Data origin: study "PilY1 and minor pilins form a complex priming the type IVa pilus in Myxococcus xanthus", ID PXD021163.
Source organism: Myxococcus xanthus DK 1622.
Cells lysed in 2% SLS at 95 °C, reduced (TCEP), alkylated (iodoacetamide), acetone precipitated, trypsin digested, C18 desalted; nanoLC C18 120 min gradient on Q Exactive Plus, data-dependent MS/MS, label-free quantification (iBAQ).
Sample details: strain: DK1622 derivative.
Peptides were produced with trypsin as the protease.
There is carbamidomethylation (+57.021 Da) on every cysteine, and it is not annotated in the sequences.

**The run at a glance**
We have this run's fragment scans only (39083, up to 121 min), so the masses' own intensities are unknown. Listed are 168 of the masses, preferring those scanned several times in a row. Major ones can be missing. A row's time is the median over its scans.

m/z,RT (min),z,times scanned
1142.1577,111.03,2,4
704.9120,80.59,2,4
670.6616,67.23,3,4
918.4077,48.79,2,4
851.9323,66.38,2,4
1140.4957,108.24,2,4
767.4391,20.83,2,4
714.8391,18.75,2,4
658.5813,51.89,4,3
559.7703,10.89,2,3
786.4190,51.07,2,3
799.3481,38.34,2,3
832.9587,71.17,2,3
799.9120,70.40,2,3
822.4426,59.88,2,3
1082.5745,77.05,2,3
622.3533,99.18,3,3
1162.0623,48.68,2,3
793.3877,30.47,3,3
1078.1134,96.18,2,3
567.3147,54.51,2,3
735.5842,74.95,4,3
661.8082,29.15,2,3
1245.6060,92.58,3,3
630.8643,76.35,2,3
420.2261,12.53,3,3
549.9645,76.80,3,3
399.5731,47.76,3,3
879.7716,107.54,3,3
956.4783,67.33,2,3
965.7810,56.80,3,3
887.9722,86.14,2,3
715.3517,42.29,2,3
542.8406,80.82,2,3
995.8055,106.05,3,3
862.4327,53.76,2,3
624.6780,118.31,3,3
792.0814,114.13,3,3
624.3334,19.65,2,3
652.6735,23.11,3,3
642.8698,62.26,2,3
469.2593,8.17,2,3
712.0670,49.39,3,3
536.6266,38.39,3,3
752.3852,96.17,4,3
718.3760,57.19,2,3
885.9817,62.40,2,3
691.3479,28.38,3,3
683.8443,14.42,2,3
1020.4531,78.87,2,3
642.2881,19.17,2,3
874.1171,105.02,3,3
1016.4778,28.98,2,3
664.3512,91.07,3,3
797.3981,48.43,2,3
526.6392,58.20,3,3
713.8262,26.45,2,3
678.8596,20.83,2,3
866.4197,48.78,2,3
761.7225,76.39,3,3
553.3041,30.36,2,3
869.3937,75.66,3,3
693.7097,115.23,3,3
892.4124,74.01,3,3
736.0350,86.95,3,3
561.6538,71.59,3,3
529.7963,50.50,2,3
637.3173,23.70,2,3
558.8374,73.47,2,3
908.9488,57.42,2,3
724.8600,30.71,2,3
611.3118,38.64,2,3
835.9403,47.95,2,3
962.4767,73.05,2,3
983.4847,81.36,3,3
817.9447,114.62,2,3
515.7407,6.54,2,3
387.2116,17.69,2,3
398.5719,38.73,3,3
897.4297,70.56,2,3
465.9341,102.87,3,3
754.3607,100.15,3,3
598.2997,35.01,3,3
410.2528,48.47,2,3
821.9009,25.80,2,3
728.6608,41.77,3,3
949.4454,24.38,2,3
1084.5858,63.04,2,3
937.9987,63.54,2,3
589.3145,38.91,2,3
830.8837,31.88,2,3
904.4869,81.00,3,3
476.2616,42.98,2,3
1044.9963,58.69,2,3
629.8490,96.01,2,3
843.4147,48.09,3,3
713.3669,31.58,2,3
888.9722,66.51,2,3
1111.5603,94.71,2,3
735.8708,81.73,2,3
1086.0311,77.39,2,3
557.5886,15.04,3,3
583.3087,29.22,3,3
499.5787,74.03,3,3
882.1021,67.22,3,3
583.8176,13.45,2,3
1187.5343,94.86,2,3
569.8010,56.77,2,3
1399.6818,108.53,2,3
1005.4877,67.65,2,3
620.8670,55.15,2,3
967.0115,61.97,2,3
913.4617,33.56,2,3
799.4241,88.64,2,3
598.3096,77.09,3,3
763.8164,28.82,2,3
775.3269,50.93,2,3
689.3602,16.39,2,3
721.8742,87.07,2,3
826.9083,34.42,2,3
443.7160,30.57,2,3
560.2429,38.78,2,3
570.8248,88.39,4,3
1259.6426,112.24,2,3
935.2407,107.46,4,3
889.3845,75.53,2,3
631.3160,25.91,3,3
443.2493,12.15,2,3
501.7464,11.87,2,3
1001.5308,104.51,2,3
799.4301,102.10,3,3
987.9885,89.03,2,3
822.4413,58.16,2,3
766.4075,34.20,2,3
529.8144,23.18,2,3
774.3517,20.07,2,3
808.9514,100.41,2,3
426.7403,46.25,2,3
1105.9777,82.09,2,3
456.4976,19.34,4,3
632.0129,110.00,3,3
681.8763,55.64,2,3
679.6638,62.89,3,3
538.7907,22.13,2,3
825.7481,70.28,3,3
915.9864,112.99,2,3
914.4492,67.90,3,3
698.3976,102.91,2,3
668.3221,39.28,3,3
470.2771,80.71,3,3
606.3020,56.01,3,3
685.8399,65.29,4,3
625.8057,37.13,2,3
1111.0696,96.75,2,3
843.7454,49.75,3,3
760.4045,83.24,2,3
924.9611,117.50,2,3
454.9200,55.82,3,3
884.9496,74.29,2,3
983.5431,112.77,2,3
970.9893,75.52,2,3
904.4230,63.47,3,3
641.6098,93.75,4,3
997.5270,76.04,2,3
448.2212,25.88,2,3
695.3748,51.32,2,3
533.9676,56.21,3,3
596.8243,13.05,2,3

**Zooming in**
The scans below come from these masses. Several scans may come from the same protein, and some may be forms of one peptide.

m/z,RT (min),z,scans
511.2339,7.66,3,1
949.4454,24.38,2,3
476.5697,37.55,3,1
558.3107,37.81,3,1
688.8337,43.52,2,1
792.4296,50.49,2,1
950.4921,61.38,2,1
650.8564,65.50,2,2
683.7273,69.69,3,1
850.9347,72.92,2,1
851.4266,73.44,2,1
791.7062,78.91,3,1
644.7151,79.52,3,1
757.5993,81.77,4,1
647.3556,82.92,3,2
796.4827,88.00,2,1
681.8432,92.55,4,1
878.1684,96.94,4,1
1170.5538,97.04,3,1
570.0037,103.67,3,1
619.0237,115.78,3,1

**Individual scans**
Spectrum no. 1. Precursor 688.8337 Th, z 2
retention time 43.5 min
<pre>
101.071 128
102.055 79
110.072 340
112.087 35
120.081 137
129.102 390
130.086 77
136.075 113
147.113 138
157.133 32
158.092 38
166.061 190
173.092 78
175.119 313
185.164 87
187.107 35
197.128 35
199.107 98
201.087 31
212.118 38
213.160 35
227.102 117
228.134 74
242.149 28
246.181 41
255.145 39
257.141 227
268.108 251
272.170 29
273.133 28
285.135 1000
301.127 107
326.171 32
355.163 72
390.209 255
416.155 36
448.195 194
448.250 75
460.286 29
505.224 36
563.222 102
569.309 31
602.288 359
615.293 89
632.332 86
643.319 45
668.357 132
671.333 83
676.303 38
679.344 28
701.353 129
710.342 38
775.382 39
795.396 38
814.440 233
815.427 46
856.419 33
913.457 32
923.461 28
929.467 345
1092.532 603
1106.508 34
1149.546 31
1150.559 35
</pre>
Ranked matches:
1) FHYDIVPDSAGR (0.99)
From: DnaK family protein (MXAN_6605, Q1CY00)
Fragment annotation: 110.07 -> immonium H, 112.09 -> immonium R-NH3, 120.08 -> immonium F, 136.08 -> immonium Y, 158.09 -> y1-NH3, 175.12 -> y1, 185.16 -> int IV-CO, 197.13 -> int VP, 213.16 -> int IV, 257.14 -> a2, 273.13 -> int HY-CO, 285.14 -> b2, 301.13 -> int HY, 390.21 -> y4, 416.16 -> int HYD, 448.20 -> b3, 563.22 -> b4, 602.29 -> y6, 615.29 -> y11^2, 676.30 -> b5, 701.35 -> y7, 775.38 -> b6, 814.44 -> y8, 929.47 -> y9, 1092.53 -> y10

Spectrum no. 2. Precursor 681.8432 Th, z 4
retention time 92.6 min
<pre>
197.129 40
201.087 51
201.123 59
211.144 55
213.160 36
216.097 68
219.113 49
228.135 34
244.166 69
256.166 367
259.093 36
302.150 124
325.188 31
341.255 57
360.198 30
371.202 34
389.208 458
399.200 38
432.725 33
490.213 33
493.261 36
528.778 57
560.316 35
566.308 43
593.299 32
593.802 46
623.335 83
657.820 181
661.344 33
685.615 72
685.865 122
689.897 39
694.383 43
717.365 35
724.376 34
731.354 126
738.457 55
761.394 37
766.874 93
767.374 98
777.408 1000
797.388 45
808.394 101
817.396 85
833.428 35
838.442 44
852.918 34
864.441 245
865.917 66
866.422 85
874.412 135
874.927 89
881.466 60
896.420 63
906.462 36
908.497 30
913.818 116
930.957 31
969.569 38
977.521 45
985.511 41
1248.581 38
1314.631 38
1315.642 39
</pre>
Ranked matches:
1) LKHESVGSFAEEFATNLSPGGMFIR (0.99)
From: DnaK family protein (MXAN_6605, Q1CY00)
Fragment annotation: 201.09 -> int AE, 201.12 -> int LS, 216.10 -> int TN, 219.11 -> int FA, 228.14 -> int NL, 259.09 -> int EE, 389.21 -> y7^2, 432.73 -> y8^2, 490.21 -> int PGGMF, 493.26 -> b9^2, 528.78 -> b10^2, 566.31 -> y4, 593.30 -> b11^2, 593.80 -> b11^2 isotope, 623.34 -> y5, 657.82 -> b12^2, 694.38 -> b6, 731.35 -> b13^2, 766.87 -> b14^2, 767.37 -> b14^2 isotope, 777.41 -> y7, 808.39 -> b15-H2O^2, 817.40 -> b15^2, 838.44 -> b8, 864.44 -> y8, 874.41 -> b16^2, 930.96 -> b17^2, 977.52 -> y9, 985.51 -> b9, 1314.63 -> b12, 1315.64 -> b12 isotope

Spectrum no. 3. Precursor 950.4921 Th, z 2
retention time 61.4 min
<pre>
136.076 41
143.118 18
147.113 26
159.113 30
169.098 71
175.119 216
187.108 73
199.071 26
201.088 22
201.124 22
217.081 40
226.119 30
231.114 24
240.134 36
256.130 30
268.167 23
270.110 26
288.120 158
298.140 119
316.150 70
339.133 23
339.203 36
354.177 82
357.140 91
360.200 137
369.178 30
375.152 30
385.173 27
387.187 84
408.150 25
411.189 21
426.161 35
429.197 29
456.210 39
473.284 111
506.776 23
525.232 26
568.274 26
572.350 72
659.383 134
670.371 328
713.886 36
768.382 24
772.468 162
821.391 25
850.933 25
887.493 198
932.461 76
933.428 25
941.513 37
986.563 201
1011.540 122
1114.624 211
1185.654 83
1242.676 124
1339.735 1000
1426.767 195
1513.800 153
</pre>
Ranked matches:
1) VSEASSPGAQVDLSVLGQR (0.99)
From: Adenylate/guanylate cyclase domain protein (MXAN_4188, Q1D4R0)
Fragment annotation: 159.11 -> a2, 169.10 -> b2-H2O, 175.12 -> y1, 187.11 -> b2, 199.07 -> int SE-H2O, 201.09 -> int EA, 201.12 -> int LS, 217.08 -> int SE, 226.12 -> int PGA, 270.11 -> int SEA-H2O, 288.12 -> int SEA, 298.14 -> b3-H2O, 316.15 -> b3, 354.18 -> int PGAQ, 360.20 -> y3, 369.18 -> b4-H2O, 375.15 -> int SEAS, 387.19 -> b4, 456.21 -> b5-H2O, 473.28 -> y4, 568.27 -> int PGAQVD, 572.35 -> y5, 659.38 -> y6, 670.37 -> y13^2, 713.89 -> y14^2, 772.47 -> y7, 887.49 -> y8, 986.56 -> y9, 1114.62 -> y10, 1185.65 -> y11, 1242.68 -> y12, 1339.74 -> y13, 1426.77 -> y14, 1513.80 -> y15

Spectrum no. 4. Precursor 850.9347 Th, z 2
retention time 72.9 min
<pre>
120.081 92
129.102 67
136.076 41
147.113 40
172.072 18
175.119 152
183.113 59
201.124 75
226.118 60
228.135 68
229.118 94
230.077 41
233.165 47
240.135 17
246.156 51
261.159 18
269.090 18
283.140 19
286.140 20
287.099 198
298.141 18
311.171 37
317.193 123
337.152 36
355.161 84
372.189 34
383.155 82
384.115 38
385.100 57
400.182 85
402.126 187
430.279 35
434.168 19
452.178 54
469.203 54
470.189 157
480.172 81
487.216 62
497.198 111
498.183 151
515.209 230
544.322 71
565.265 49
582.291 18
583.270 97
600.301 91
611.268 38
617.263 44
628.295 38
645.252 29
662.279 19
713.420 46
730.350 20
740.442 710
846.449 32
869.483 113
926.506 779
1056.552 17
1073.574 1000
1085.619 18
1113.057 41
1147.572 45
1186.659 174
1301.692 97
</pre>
Ranked matches:
1) LDGNDIFGEPVNIAAR (0.99)
From: Adenylate/guanylate cyclase domain protein (MXAN_4188, Q1D4R0)
Fragment annotation: 120.08 -> immonium F, 172.07 -> int GN, 175.12 -> y1, 201.12 -> a2, 228.14 -> int NI, 229.12 -> b2, 230.08 -> int ND, 233.17 -> int IF-CO, 246.16 -> y2, 261.16 -> int IF, 286.14 -> b3, 287.10 -> int DGN, 311.17 -> int PVN, 317.19 -> y3, 372.19 -> a4, 383.16 -> b4-NH3, 400.18 -> b4, 402.13 -> int DGND, 430.28 -> y4, 487.22 -> a5, 497.20 -> b5-H2O, 498.18 -> b5-NH3, 515.21 -> b5, 544.32 -> y5, 600.30 -> a6, 611.27 -> b6-NH3, 628.30 -> b6, 740.44 -> y7, 869.48 -> y8, 926.51 -> y9, 1056.55 -> y10-NH3, 1073.57 -> y10, 1186.66 -> y11, 1301.69 -> y12

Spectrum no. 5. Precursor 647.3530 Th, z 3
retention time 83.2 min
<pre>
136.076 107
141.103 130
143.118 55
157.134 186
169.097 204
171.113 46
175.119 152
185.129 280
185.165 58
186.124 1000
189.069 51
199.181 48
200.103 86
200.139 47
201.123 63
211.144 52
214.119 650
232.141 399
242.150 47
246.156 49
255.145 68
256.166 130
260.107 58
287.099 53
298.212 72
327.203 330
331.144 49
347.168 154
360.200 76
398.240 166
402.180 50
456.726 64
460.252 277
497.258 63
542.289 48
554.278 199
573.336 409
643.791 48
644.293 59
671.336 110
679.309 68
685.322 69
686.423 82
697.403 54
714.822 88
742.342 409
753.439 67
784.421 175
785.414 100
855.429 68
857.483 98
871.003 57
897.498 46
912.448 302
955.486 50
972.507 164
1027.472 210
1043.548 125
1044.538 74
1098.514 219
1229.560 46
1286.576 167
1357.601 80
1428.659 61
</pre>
Ranked matches:
1) AAAGATVLGQQAAELGRQAR at M+1 (0.20)
2) QLAERHVQGYGRTVLGR (0.10)
Different peptides fit this precursor.
From: Adenylate/guanylate cyclase domain protein (MXAN_4188, Q1D4R0), if the peptide is right
Fragment annotation under the best match: 175.12 -> y1, 186.12 -> a3, 200.10 -> int AAG, 214.12 -> b3, 246.16 -> y2, 398.24 -> int VLGQ, 542.29 -> b7

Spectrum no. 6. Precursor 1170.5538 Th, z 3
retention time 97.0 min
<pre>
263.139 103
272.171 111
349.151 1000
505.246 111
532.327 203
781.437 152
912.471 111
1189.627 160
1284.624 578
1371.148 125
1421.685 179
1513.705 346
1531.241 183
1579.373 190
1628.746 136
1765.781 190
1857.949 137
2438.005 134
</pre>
Ranked matches:
1) NAYVGYTATPFANIFIHDAGQTDEHGADLFPR at M+1 (0.80)
2) NAYVGYTATPFAN(deam)IFIHDAGQTDEHGADLFPR (0.05)
Either deamidation, or the instrument picked a heavier isotope.
From: Putative endonuclease Z1 domain-containing protein (MXAN_3602, Q1D6D3)
Fragment annotation under the best match: 263.14 -> int YV, 272.17 -> y2, 349.15 -> b3, 505.25 -> b5, 532.33 -> y4, 912.47 -> y8, 1284.62 -> y23^2, 1513.71 -> y14, 1531.24 -> y28^2, 1628.75 -> y15, 1765.78 -> y16

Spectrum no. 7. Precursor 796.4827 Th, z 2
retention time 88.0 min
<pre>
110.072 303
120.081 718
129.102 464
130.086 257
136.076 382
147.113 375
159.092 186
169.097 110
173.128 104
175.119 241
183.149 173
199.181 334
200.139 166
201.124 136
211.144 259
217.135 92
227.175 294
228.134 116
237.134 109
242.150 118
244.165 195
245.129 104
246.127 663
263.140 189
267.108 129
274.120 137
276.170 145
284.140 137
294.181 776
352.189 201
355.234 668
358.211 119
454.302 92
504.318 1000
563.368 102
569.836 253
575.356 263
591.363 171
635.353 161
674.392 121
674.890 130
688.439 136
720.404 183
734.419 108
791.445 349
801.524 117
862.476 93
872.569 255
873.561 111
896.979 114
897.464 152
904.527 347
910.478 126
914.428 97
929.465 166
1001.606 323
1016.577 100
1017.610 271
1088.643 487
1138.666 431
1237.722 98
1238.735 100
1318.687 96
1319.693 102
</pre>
Ranked matches:
1) LLQVHEALLAPLFK (0.99)
From: Adenylate/guanylate cyclase domain protein (MXAN_4188, Q1D4R0)
Fragment annotation: 110.07 -> immonium H, 120.08 -> immonium F, 129.10 -> y1-H2O, 130.09 -> y1-NH3, 147.11 -> y1, 169.10 -> int AP, 183.15 -> int PL-CO, 199.18 -> a2, 200.14 -> int QV-CO, 211.14 -> int PL, 227.18 -> b2, 228.13 -> int QV, 237.13 -> int VH, 242.15 -> int LQ, 267.11 -> int HE, 276.17 -> y2-H2O, 294.18 -> y2, 355.23 -> b3, 358.21 -> int PLF, 454.30 -> b4, 504.32 -> y4, 563.37 -> a5, 569.84 -> y10^2, 575.36 -> y5, 591.36 -> b5, 674.39 -> y12-H2O^2, 674.89 -> y12-NH3^2, 688.44 -> y6, 720.40 -> b6, 791.45 -> b7, 801.52 -> y7, 872.57 -> y8, 904.53 -> b8, 1001.61 -> y9, 1017.61 -> b9, 1088.64 -> b10, 1138.67 -> y10, 1237.72 -> y11, 1238.74 -> y11 isotope

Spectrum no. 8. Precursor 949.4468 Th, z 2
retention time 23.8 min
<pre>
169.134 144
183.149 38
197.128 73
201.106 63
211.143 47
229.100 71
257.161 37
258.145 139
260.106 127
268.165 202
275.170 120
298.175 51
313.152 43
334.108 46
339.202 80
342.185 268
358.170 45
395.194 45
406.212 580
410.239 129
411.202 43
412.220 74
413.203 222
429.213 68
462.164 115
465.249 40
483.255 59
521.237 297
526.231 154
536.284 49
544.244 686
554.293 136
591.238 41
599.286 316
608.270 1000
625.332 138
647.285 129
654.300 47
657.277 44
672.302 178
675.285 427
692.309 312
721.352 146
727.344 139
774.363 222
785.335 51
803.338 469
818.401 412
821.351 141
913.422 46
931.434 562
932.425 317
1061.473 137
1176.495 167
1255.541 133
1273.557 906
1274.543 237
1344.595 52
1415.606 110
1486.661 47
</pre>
Ranked matches:
1) SGAPVAAAPDESAPAEGGSEK (0.90)
From: Protein RecA (recA, Q1DCH8)
Fragment annotation: 258.15 -> y2-H2O, 268.17 -> int APV, 313.15 -> b4, 339.20 -> int APVA, 410.24 -> int PVAAA, 412.22 -> b5, 465.25 -> b6-H2O, 483.26 -> b6, 536.28 -> b7-H2O, 554.29 -> b7, 625.33 -> b8, 774.36 -> y8, 932.43 -> y10, 1061.47 -> y11, 1176.50 -> y12, 1255.54 -> y13-H2O, 1273.56 -> y13, 1344.60 -> y14, 1415.61 -> y15, 1486.66 -> y16

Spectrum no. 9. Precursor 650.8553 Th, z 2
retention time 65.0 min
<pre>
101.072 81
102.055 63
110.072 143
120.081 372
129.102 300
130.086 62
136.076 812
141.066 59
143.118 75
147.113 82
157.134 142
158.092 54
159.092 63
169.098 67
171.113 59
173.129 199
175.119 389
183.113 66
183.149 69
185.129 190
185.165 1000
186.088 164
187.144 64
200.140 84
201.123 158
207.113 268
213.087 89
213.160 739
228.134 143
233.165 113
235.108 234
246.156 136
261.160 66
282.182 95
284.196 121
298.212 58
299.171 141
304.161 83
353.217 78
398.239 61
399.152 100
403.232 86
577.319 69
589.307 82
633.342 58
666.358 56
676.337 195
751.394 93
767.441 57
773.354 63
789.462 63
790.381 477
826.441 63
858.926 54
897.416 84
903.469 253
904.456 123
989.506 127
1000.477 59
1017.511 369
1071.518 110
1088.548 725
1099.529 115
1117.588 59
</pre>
Ranked matches:
1) VLANLNSWVER (0.99)
From: Putative endonuclease Z1 domain-containing protein (MXAN_3602, Q1D6D3)
Fragment annotation: 102.06 -> immonium E, 157.13 -> int LA-CO, 158.09 -> y1-NH3, 159.09 -> immonium W, 175.12 -> y1, 185.13 -> int LA, 185.17 -> a2, 186.09 -> int AN, 200.14 -> int NL-CO, 213.16 -> b2, 228.13 -> int NL, 284.20 -> b3, 299.17 -> int LAN, 304.16 -> y2, 398.24 -> b4, 403.23 -> y3, 589.31 -> y4, 676.34 -> y5, 773.35 -> y6-NH3, 790.38 -> y6, 903.47 -> y7, 1000.48 -> y8-NH3, 1017.51 -> y8, 1071.52 -> y9-NH3, 1088.55 -> y9

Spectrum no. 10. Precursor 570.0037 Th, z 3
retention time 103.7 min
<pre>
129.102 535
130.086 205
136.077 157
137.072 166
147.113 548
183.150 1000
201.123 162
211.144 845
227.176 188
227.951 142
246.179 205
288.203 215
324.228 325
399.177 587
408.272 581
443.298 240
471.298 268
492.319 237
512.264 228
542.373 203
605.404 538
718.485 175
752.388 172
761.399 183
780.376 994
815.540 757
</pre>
Ranked matches:
1) NFHIGPGGIPLLFVVK (0.99)
From: Putative endonuclease Z1 domain-containing protein (MXAN_3602, Q1D6D3)
Fragment annotation: 129.10 -> y1-H2O, 130.09 -> y1-NH3, 147.11 -> y1, 183.15 -> int IP-CO, 211.14 -> int IP, 227.18 -> int LL, 246.18 -> y2, 324.23 -> int IPL, 399.18 -> b3, 408.27 -> y7^2, 471.30 -> int PLLF, 492.32 -> y4, 512.26 -> b4, 605.40 -> y5, 718.49 -> y6, 752.39 -> a8, 780.38 -> b8, 815.54 -> y7

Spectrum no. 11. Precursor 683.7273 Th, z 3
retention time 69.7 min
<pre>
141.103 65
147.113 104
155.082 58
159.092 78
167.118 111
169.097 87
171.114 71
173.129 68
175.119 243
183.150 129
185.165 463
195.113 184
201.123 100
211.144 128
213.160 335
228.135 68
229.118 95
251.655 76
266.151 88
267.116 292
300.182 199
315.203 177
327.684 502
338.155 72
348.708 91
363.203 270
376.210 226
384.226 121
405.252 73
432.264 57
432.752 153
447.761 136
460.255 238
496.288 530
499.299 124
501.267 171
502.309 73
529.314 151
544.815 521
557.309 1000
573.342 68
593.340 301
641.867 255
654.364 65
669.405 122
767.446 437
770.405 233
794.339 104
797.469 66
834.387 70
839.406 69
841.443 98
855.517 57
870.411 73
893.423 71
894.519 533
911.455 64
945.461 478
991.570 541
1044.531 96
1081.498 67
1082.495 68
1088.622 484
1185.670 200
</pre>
Ranked matches:
1) PLPPPPPAPPPPPQGLPQVR (0.99)
From: DnaK family protein (MXAN_6605, Q1CY00)
Fragment annotation: 175.12 -> y1, 183.15 -> a2, 211.14 -> b2, 266.15 -> int PPA, 363.20 -> int PPPA, 405.25 -> b4, 447.76 -> y8^2, 460.26 -> int PPPPA, 496.29 -> y9^2, 499.30 -> y4, 544.82 -> y10^2, 557.31 -> int PPPPPA, 593.34 -> y11^2, 641.87 -> y12^2, 669.41 -> y6, 767.45 -> b8, 797.47 -> y7, 894.52 -> y8, 991.57 -> y9, 1088.62 -> y10, 1185.67 -> y11

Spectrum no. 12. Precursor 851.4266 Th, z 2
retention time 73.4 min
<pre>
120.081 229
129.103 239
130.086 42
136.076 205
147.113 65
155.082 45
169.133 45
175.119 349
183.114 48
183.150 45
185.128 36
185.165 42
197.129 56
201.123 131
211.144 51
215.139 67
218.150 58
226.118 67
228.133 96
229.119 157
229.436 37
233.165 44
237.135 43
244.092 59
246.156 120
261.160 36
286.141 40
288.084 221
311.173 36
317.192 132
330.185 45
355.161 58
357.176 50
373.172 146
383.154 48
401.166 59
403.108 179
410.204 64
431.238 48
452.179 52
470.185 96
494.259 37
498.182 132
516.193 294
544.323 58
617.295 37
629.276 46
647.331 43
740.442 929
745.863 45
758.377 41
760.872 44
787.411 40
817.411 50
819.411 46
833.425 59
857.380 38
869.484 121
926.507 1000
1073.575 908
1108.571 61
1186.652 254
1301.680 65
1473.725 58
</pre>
Relative to scan 4, this peptide measures about 0.98 Da heavier. The peaks in common include that scan's y3, y5, y7, y8, y9, y10, y11 and y12. Shifted by that mass: that scan's b4 to 401.17, b5 to 516.19, b6 to 629.28.
Ranked matches:
1) LDGN(deam)DIFGEPVNIAAR (0.99)
From: Adenylate/guanylate cyclase domain protein (MXAN_4188, Q1D4R0)
Fragment annotation: 120.08 -> immonium F, 169.13 -> int PV-CO, 175.12 -> y1, 185.13 -> int IA, 197.13 -> int PV, 201.12 -> a2, 228.13 -> int NI, 229.12 -> b2, 233.17 -> int IF-CO, 246.16 -> y2, 261.16 -> int IF, 286.14 -> b3, 288.08 -> int DGN(deam), 311.17 -> int PVN, 317.19 -> y3, 373.17 -> a4, 383.15 -> b4-H2O, 401.17 -> b4, 403.11 -> int DGN(deam)D, 498.18 -> b5-H2O, 516.19 -> b5, 544.32 -> y5, 629.28 -> b6, 740.44 -> y7, 869.48 -> y8, 926.51 -> y9, 1073.58 -> y10, 1186.65 -> y11, 1301.68 -> y12, 1473.73 -> y14

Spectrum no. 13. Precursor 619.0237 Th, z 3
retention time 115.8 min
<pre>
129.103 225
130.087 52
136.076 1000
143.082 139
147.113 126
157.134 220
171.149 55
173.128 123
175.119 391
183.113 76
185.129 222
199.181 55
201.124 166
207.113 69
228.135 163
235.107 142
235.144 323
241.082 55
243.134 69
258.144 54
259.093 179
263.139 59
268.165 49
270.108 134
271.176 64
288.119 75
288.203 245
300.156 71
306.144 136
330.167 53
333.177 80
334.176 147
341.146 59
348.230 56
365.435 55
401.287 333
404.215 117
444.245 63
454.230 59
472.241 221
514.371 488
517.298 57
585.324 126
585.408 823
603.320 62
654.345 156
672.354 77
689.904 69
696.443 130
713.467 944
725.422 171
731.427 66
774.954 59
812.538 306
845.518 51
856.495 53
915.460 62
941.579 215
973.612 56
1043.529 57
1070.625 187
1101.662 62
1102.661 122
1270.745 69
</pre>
Ranked matches:
1) LADTALSLEEVQALILR (0.70)
2) LADTALSLEEVQAIILR (0.30)
The sequence fits with Ile and with Leu.
From: DnaK family protein (MXAN_6605, Q1CY00)
Fragment annotation under the best match: 157.13 -> a2, 173.13 -> int LS-CO, 175.12 -> y1, 183.11 -> int LS-H2O, 185.13 -> b2, 201.12 -> int LS, 228.14 -> int VQ, 241.08 -> int EE-H2O, 243.13 -> int LE, 259.09 -> int EE, 270.11 -> int ADT-H2O, 271.18 -> y2-NH3, 288.12 -> int ADT, 288.20 -> y2, 300.16 -> b3, 330.17 -> int SLE, 401.29 -> y3, 444.25 -> a5, 454.23 -> b5-H2O, 472.24 -> b5, 514.37 -> y4, 585.32 -> b6, 585.41 -> y5, 654.35 -> b7-H2O, 672.35 -> b7, 696.44 -> y6-NH3, 713.47 -> y6, 812.54 -> y7, 941.58 -> y8, 1043.53 -> b10, 1070.63 -> y9, 1270.75 -> y11

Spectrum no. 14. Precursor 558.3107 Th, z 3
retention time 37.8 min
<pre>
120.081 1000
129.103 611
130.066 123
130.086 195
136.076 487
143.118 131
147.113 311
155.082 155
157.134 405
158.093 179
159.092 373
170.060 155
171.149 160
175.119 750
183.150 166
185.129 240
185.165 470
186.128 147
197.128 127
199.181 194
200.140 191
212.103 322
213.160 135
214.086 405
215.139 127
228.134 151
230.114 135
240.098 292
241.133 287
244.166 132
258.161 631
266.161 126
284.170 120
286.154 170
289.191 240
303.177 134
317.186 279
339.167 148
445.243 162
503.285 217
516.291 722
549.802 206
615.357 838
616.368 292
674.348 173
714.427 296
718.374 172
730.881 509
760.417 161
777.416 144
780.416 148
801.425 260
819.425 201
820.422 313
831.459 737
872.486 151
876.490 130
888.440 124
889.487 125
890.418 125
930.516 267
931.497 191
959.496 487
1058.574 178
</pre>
Ranked matches:
1) LVGRPYDSAVVNQVR (0.98)
From: DnaK family protein (MXAN_6605, Q1CY00)
Fragment annotation: 136.08 -> immonium Y, 158.09 -> y1-NH3, 175.12 -> y1, 185.17 -> a2, 213.16 -> b2, 516.29 -> y4, 615.36 -> y5, 714.43 -> y6, 730.88 -> y13^2, 780.42 -> y14^2, 801.43 -> b7, 872.49 -> y8, 931.50 -> a9, 959.50 -> b9, 1058.57 -> b10

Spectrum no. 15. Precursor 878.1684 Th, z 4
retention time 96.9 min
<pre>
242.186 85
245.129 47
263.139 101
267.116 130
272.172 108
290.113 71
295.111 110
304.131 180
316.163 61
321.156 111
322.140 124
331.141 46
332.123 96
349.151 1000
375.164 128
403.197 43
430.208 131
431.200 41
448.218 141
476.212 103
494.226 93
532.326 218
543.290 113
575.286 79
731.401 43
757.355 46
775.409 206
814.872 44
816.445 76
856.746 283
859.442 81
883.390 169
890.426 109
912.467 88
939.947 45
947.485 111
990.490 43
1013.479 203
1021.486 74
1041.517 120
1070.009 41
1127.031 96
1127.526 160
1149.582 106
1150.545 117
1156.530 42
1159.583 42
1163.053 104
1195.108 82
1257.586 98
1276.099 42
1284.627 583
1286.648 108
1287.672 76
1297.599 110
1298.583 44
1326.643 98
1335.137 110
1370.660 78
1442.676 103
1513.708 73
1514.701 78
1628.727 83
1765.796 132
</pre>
Ranked matches:
1) NAYVGYTATPFANIFIHDAGQTDEHGADLFPR at M+1 (0.90)
2) NAYVGYTATPFAN(deam)IFIHDAGQTDEHGADLFPR (0.10)
Either deamidation, or the instrument picked a heavier isotope.
From: Putative endonuclease Z1 domain-containing protein (MXAN_3602, Q1D6D3)
Fragment annotation under the best match: 245.13 -> int PF, 263.14 -> int YV, 272.17 -> y2, 304.13 -> int GYT-H2O, 316.16 -> int PFA, 321.16 -> a3, 322.14 -> int GYT, 331.14 -> b3-H2O, 332.12 -> b3-NH3, 349.15 -> b3, 430.21 -> b4-H2O, 431.20 -> b4-NH3, 448.22 -> b4, 532.33 -> y4, 543.29 -> int PFANI, 757.36 -> y14^2, 775.41 -> y7, 814.87 -> y15^2, 856.75 -> y23^3, 883.39 -> y16^2, 890.43 -> y24^3, 912.47 -> y8, 939.95 -> y17^2, 1013.48 -> y18^2, 1041.52 -> y9, 1070.01 -> y19^2, 1127.03 -> y20^2, 1127.53 -> y20^2 isotope, 1156.53 -> y10, 1257.59 -> y11, 1276.10 -> y23-NH3^2, 1284.63 -> y23^2, 1326.64 -> y24-NH3^2, 1335.14 -> y24^2, 1370.66 -> b13, 1442.68 -> y13, 1513.71 -> y14, 1514.70 -> y14 isotope, 1628.73 -> y15, 1765.80 -> y16

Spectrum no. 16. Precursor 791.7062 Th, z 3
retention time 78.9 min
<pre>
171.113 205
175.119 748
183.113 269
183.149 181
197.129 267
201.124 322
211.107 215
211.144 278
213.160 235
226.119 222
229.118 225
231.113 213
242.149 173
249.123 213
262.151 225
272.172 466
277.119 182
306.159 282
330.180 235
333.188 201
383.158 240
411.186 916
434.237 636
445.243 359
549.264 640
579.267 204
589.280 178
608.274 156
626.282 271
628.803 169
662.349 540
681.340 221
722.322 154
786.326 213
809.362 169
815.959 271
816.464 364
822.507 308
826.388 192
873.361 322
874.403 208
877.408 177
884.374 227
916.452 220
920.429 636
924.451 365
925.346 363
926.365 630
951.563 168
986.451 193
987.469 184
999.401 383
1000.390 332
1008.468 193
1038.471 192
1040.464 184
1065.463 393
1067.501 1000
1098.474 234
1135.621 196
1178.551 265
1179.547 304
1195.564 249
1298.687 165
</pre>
Ranked matches:
1) EVGDPAGPPGMGLQFEELDTASR (0.99)
From: DnaK family protein (MXAN_6605, Q1CY00)
Fragment annotation: 175.12 -> y1, 201.12 -> a2, 211.11 -> b2-H2O, 226.12 -> int PAG, 229.12 -> b2, 262.15 -> y2, 333.19 -> y3, 383.16 -> b4-H2O, 434.24 -> y4, 549.26 -> y5, 589.28 -> y10-H2O^2, 608.27 -> b7-H2O, 626.28 -> b7, 662.35 -> y6, 877.41 -> b10, 920.43 -> y8, 1065.46 -> b12, 1067.50 -> y9, 1178.55 -> b13, 1179.55 -> b13 isotope, 1195.56 -> y10

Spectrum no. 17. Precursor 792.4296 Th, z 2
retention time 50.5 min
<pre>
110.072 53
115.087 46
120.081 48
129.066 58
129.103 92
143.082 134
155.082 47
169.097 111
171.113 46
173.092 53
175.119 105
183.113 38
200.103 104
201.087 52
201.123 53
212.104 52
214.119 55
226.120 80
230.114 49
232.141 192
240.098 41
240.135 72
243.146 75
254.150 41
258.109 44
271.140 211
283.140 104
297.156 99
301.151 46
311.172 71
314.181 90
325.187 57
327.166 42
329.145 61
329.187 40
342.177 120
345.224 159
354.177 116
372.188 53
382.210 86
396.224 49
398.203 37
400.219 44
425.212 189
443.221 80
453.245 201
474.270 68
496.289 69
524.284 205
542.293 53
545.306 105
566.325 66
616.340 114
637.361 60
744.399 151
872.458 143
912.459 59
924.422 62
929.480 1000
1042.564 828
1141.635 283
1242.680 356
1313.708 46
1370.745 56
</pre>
Ranked matches:
1) AAAGATVLGQQAAELGR (0.99)
From: Adenylate/guanylate cyclase domain protein (MXAN_4188, Q1D4R0)
Fragment annotation: 115.09 -> a2, 129.07 -> int AG, 143.08 -> b2, 155.08 -> int AT-H2O, 171.11 -> int LG, 173.09 -> int AT, 175.12 -> y1, 183.11 -> int TV-H2O, 200.10 -> int QA, 201.09 -> int AE, 201.12 -> int TV, 212.10 -> int GAT-H2O, 214.12 -> b3, 230.11 -> int GAT, 232.14 -> y2, 243.15 -> a4, 271.14 -> b4, 301.15 -> int AGAT, 314.18 -> a5, 342.18 -> b5, 345.22 -> y3, 425.21 -> b6-H2O, 443.22 -> b6, 474.27 -> y4, 524.28 -> b7-H2O, 542.29 -> b7, 545.31 -> y5, 616.34 -> y6, 637.36 -> b8-H2O, 744.40 -> y7, 872.46 -> y8, 912.46 -> y9-NH3, 929.48 -> y9, 1042.56 -> y10, 1141.64 -> y11, 1242.68 -> y12, 1313.71 -> y13, 1370.75 -> y14

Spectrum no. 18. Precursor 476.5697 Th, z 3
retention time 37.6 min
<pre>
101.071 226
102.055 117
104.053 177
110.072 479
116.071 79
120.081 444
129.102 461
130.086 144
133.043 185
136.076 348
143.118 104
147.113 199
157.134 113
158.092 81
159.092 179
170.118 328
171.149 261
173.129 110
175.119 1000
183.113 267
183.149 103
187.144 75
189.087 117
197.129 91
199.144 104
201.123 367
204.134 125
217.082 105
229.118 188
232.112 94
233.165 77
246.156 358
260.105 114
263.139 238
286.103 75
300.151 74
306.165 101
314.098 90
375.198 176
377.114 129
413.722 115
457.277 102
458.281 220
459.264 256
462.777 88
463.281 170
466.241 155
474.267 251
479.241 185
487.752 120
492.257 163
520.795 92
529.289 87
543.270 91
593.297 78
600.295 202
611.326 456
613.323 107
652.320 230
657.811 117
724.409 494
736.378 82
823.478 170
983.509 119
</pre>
Ranked matches:
1) LDSECVLHVEAR (0.99)
From: DnaK family protein (MXAN_6605, Q1CY00)
Fragment annotation: 102.06 -> immonium E, 110.07 -> immonium H, 133.04 -> immonium C(cam), 158.09 -> y1-NH3, 175.12 -> y1, 201.12 -> a2, 229.12 -> b2, 246.16 -> y2, 306.17 -> y5^2, 375.20 -> y3, 377.11 -> int SEC, 474.27 -> y4, 492.26 -> y8^2, 600.30 -> y10^2, 611.33 -> y5, 657.81 -> y11^2, 724.41 -> y6, 823.48 -> y7, 983.51 -> y8

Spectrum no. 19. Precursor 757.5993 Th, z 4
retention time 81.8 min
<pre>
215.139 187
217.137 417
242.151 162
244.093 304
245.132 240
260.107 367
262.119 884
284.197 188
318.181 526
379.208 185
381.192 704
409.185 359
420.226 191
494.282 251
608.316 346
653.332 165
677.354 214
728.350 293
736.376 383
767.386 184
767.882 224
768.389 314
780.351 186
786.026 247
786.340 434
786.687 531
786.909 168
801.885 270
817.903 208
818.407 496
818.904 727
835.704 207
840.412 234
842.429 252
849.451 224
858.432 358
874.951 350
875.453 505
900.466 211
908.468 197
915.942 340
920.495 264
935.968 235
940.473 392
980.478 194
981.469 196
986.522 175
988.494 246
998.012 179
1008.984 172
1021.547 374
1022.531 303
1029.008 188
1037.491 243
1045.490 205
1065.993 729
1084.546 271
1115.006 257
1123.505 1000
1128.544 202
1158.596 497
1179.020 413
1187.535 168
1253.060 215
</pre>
Ranked matches: no confident match
Some peaks fit a peptide that may have been co-isolated: GFGFIMQDGGGEDLFCHHTAIQTQGFR [z=4] - 262.12 -> b3, 379.21 -> y3, 409.19 -> b4, 608.32 -> y5, 736.38 -> y6, 920.50 -> y8, 1021.55 -> y9, 1158.60 -> y10

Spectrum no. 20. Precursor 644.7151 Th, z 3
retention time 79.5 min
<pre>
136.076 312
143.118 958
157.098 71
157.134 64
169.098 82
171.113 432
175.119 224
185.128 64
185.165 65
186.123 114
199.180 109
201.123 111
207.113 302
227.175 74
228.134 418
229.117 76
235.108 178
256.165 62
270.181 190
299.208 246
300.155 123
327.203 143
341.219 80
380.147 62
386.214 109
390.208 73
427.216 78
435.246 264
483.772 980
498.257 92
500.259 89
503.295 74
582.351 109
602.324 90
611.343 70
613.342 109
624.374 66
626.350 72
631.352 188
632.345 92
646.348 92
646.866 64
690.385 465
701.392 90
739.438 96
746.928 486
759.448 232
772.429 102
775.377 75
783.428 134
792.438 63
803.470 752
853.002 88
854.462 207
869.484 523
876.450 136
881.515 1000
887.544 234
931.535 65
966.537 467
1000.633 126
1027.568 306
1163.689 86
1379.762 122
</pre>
Ranked matches:
1) AVGVLLSEYIKKQLSQR (0.99)
From: Putative endonuclease Z1 domain-containing protein (MXAN_3602, Q1D6D3)
Fragment annotation: 136.08 -> immonium Y, 143.12 -> a2, 157.10 -> int VG, 171.11 -> b2, 175.12 -> y1, 199.18 -> int LL-CO, 201.12 -> int LS, 227.18 -> int LL, 228.13 -> b3, 256.17 -> int VGV, 270.18 -> int GVL, 299.21 -> a4, 327.20 -> b4, 380.15 -> int SEY, 390.21 -> y3, 503.30 -> y4, 582.35 -> y9^2, 613.34 -> y5-H2O, 631.35 -> y5, 646.87 -> y10^2, 690.39 -> y11^2, 746.93 -> y12^2, 759.45 -> y6, 803.47 -> y13^2, 853.00 -> y14^2, 881.52 -> y15^2, 887.54 -> y7, 1000.63 -> y8, 1163.69 -> y9, 1379.76 -> y11
Probably co-isolated: DLKPTLDALPPAVQEAVR [z=3] - 229.12 -> b2, 602.32 -> y5, 701.39 -> y6, 772.43 -> y7, 783.43 -> b7, 854.46 -> b8, 869.48 -> y8, 966.54 -> y9

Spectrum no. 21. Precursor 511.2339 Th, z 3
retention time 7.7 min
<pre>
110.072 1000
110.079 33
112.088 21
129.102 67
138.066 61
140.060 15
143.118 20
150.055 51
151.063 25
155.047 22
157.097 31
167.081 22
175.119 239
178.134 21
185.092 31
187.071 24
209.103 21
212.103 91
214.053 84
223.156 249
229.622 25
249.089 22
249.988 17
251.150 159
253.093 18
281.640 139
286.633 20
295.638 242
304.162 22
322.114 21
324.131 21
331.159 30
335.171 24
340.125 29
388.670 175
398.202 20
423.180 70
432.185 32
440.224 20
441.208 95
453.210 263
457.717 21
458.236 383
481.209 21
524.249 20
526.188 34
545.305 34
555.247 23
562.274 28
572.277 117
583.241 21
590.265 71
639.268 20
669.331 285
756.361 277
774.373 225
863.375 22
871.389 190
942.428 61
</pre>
Ranked matches:
1) HISDHADSPNPGER (0.99)
From: Putative endonuclease Z1 domain-containing protein (MXAN_3602, Q1D6D3)
Fragment annotation: 110.07 -> immonium H, 112.09 -> immonium R-NH3, 157.10 -> int SP-CO, 167.08 -> int SP-H2O, 175.12 -> y1, 185.09 -> int SP, 187.07 -> int AD, 209.10 -> int HA, 212.10 -> int PN, 223.16 -> a2, 229.62 -> y4^2, 251.15 -> b2, 253.09 -> int DH, 286.63 -> b5-H2O^2, 295.64 -> b5^2, 304.16 -> y2, 322.11 -> int SDH-H2O, 324.13 -> int DHA, 331.16 -> b6^2, 335.17 -> y6^2, 340.13 -> int SDH, 388.67 -> b7^2, 423.18 -> b8-H2O^2, 432.19 -> b8^2, 440.22 -> y4-H2O, 441.21 -> y4-NH3, 453.21 -> b4, 458.24 -> y4, 555.25 -> y5-NH3, 562.27 -> a5, 572.28 -> y5, 590.27 -> b5, 669.33 -> y6, 756.36 -> y7, 871.39 -> y8, 942.43 -> y9

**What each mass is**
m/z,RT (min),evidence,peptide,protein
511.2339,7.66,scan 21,HISDHADSPNPGER,Putative endonuclease Z1 domain-containing protein (Q1D6D3)
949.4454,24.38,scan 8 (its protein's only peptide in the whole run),SGAPVAAAPDESAPAEGGSEK,recA (rests on one peptide)
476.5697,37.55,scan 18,LDSECVLHVEAR,DnaK family protein (Q1CY00)
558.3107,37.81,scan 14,LVGRPYDSAVVNQVR,DnaK family protein (Q1CY00)
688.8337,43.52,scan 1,FHYDIVPDSAGR,DnaK family protein (Q1CY00)
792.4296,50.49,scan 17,AAAGATVLGQQAAELGR,Adenylate/guanylate cyclase domain protein (Q1D4R0)
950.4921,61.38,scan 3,VSEASSPGAQVDLSVLGQR,Adenylate/guanylate cyclase domain protein (Q1D4R0)
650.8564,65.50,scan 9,VLANLNSWVER,Putative endonuclease Z1 domain-containing protein (Q1D6D3)
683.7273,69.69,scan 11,PLPPPPPAPPPPPQGLPQVR,DnaK family protein (Q1CY00)
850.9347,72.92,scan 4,LDGNDIFGEPVNIAAR,Adenylate/guanylate cyclase domain protein (Q1D4R0)
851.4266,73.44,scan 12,LDGN(deam)DIFGEPVNIAAR,Adenylate/guanylate cyclase domain protein (Q1D4R0)
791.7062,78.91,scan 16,EVGDPAGPPGMGLQFEELDTASR,DnaK family protein (Q1CY00)
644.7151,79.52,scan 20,AVGVLLSEYIKKQLSQR,Putative endonuclease Z1 domain-containing protein (Q1D6D3)
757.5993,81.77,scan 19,unknown,-
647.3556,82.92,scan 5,AAAGATVLGQQAAELGRQAR at M+1 (only a guess),"Adenylate/guanylate cyclase domain protein (Q1D4R0), if the peptide is right"
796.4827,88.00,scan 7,LLQVHEALLAPLFK,Adenylate/guanylate cyclase domain protein (Q1D4R0)
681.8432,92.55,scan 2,LKHESVGSFAEEFATNLSPGGMFIR,DnaK family protein (Q1CY00)
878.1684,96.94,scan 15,NAYVGYTATPFANIFIHDAGQTDEHGADLFPR at M+1,Putative endonuclease Z1 domain-containing protein (Q1D6D3)
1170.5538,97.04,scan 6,NAYVGYTATPFANIFIHDAGQTDEHGADLFPR at M+1 (uncertain),Putative endonuclease Z1 domain-containing protein (Q1D6D3)
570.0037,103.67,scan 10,NFHIGPGGIPLLFVVK,Putative endonuclease Z1 domain-containing protein (Q1D6D3)
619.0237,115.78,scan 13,LADTALSLEEVQALILR (I or L uncertain),DnaK family protein (Q1CY00)

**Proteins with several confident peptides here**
- Scans 1, 2, 11, 13, 14, 16 and 18: 7 peptides of DnaK family protein (MXAN_6605, Q1CY00). These scans cover residues 51-75, 110-132, 533-552, 673-687, 690-701, 706-722 and 1074-1085 of its 1146 residues.
- Scans 3, 4, 7, 12 and 17: 4 peptides of Adenylate/guanylate cyclase domain protein (MXAN_4188, Q1D4R0). These scans cover residues 49-62, 123-138, 220-238 and 250-266 of its 456 residues. Scan 5 may belong here too.
- Scans 6, 9, 10, 15, 20 and 21: 5 peptides of Putative endonuclease Z1 domain-containing protein (MXAN_3602, Q1D6D3). These scans cover residues 237-252, 257-267, 336-367, 407-420 and 775-791 of its 951 residues.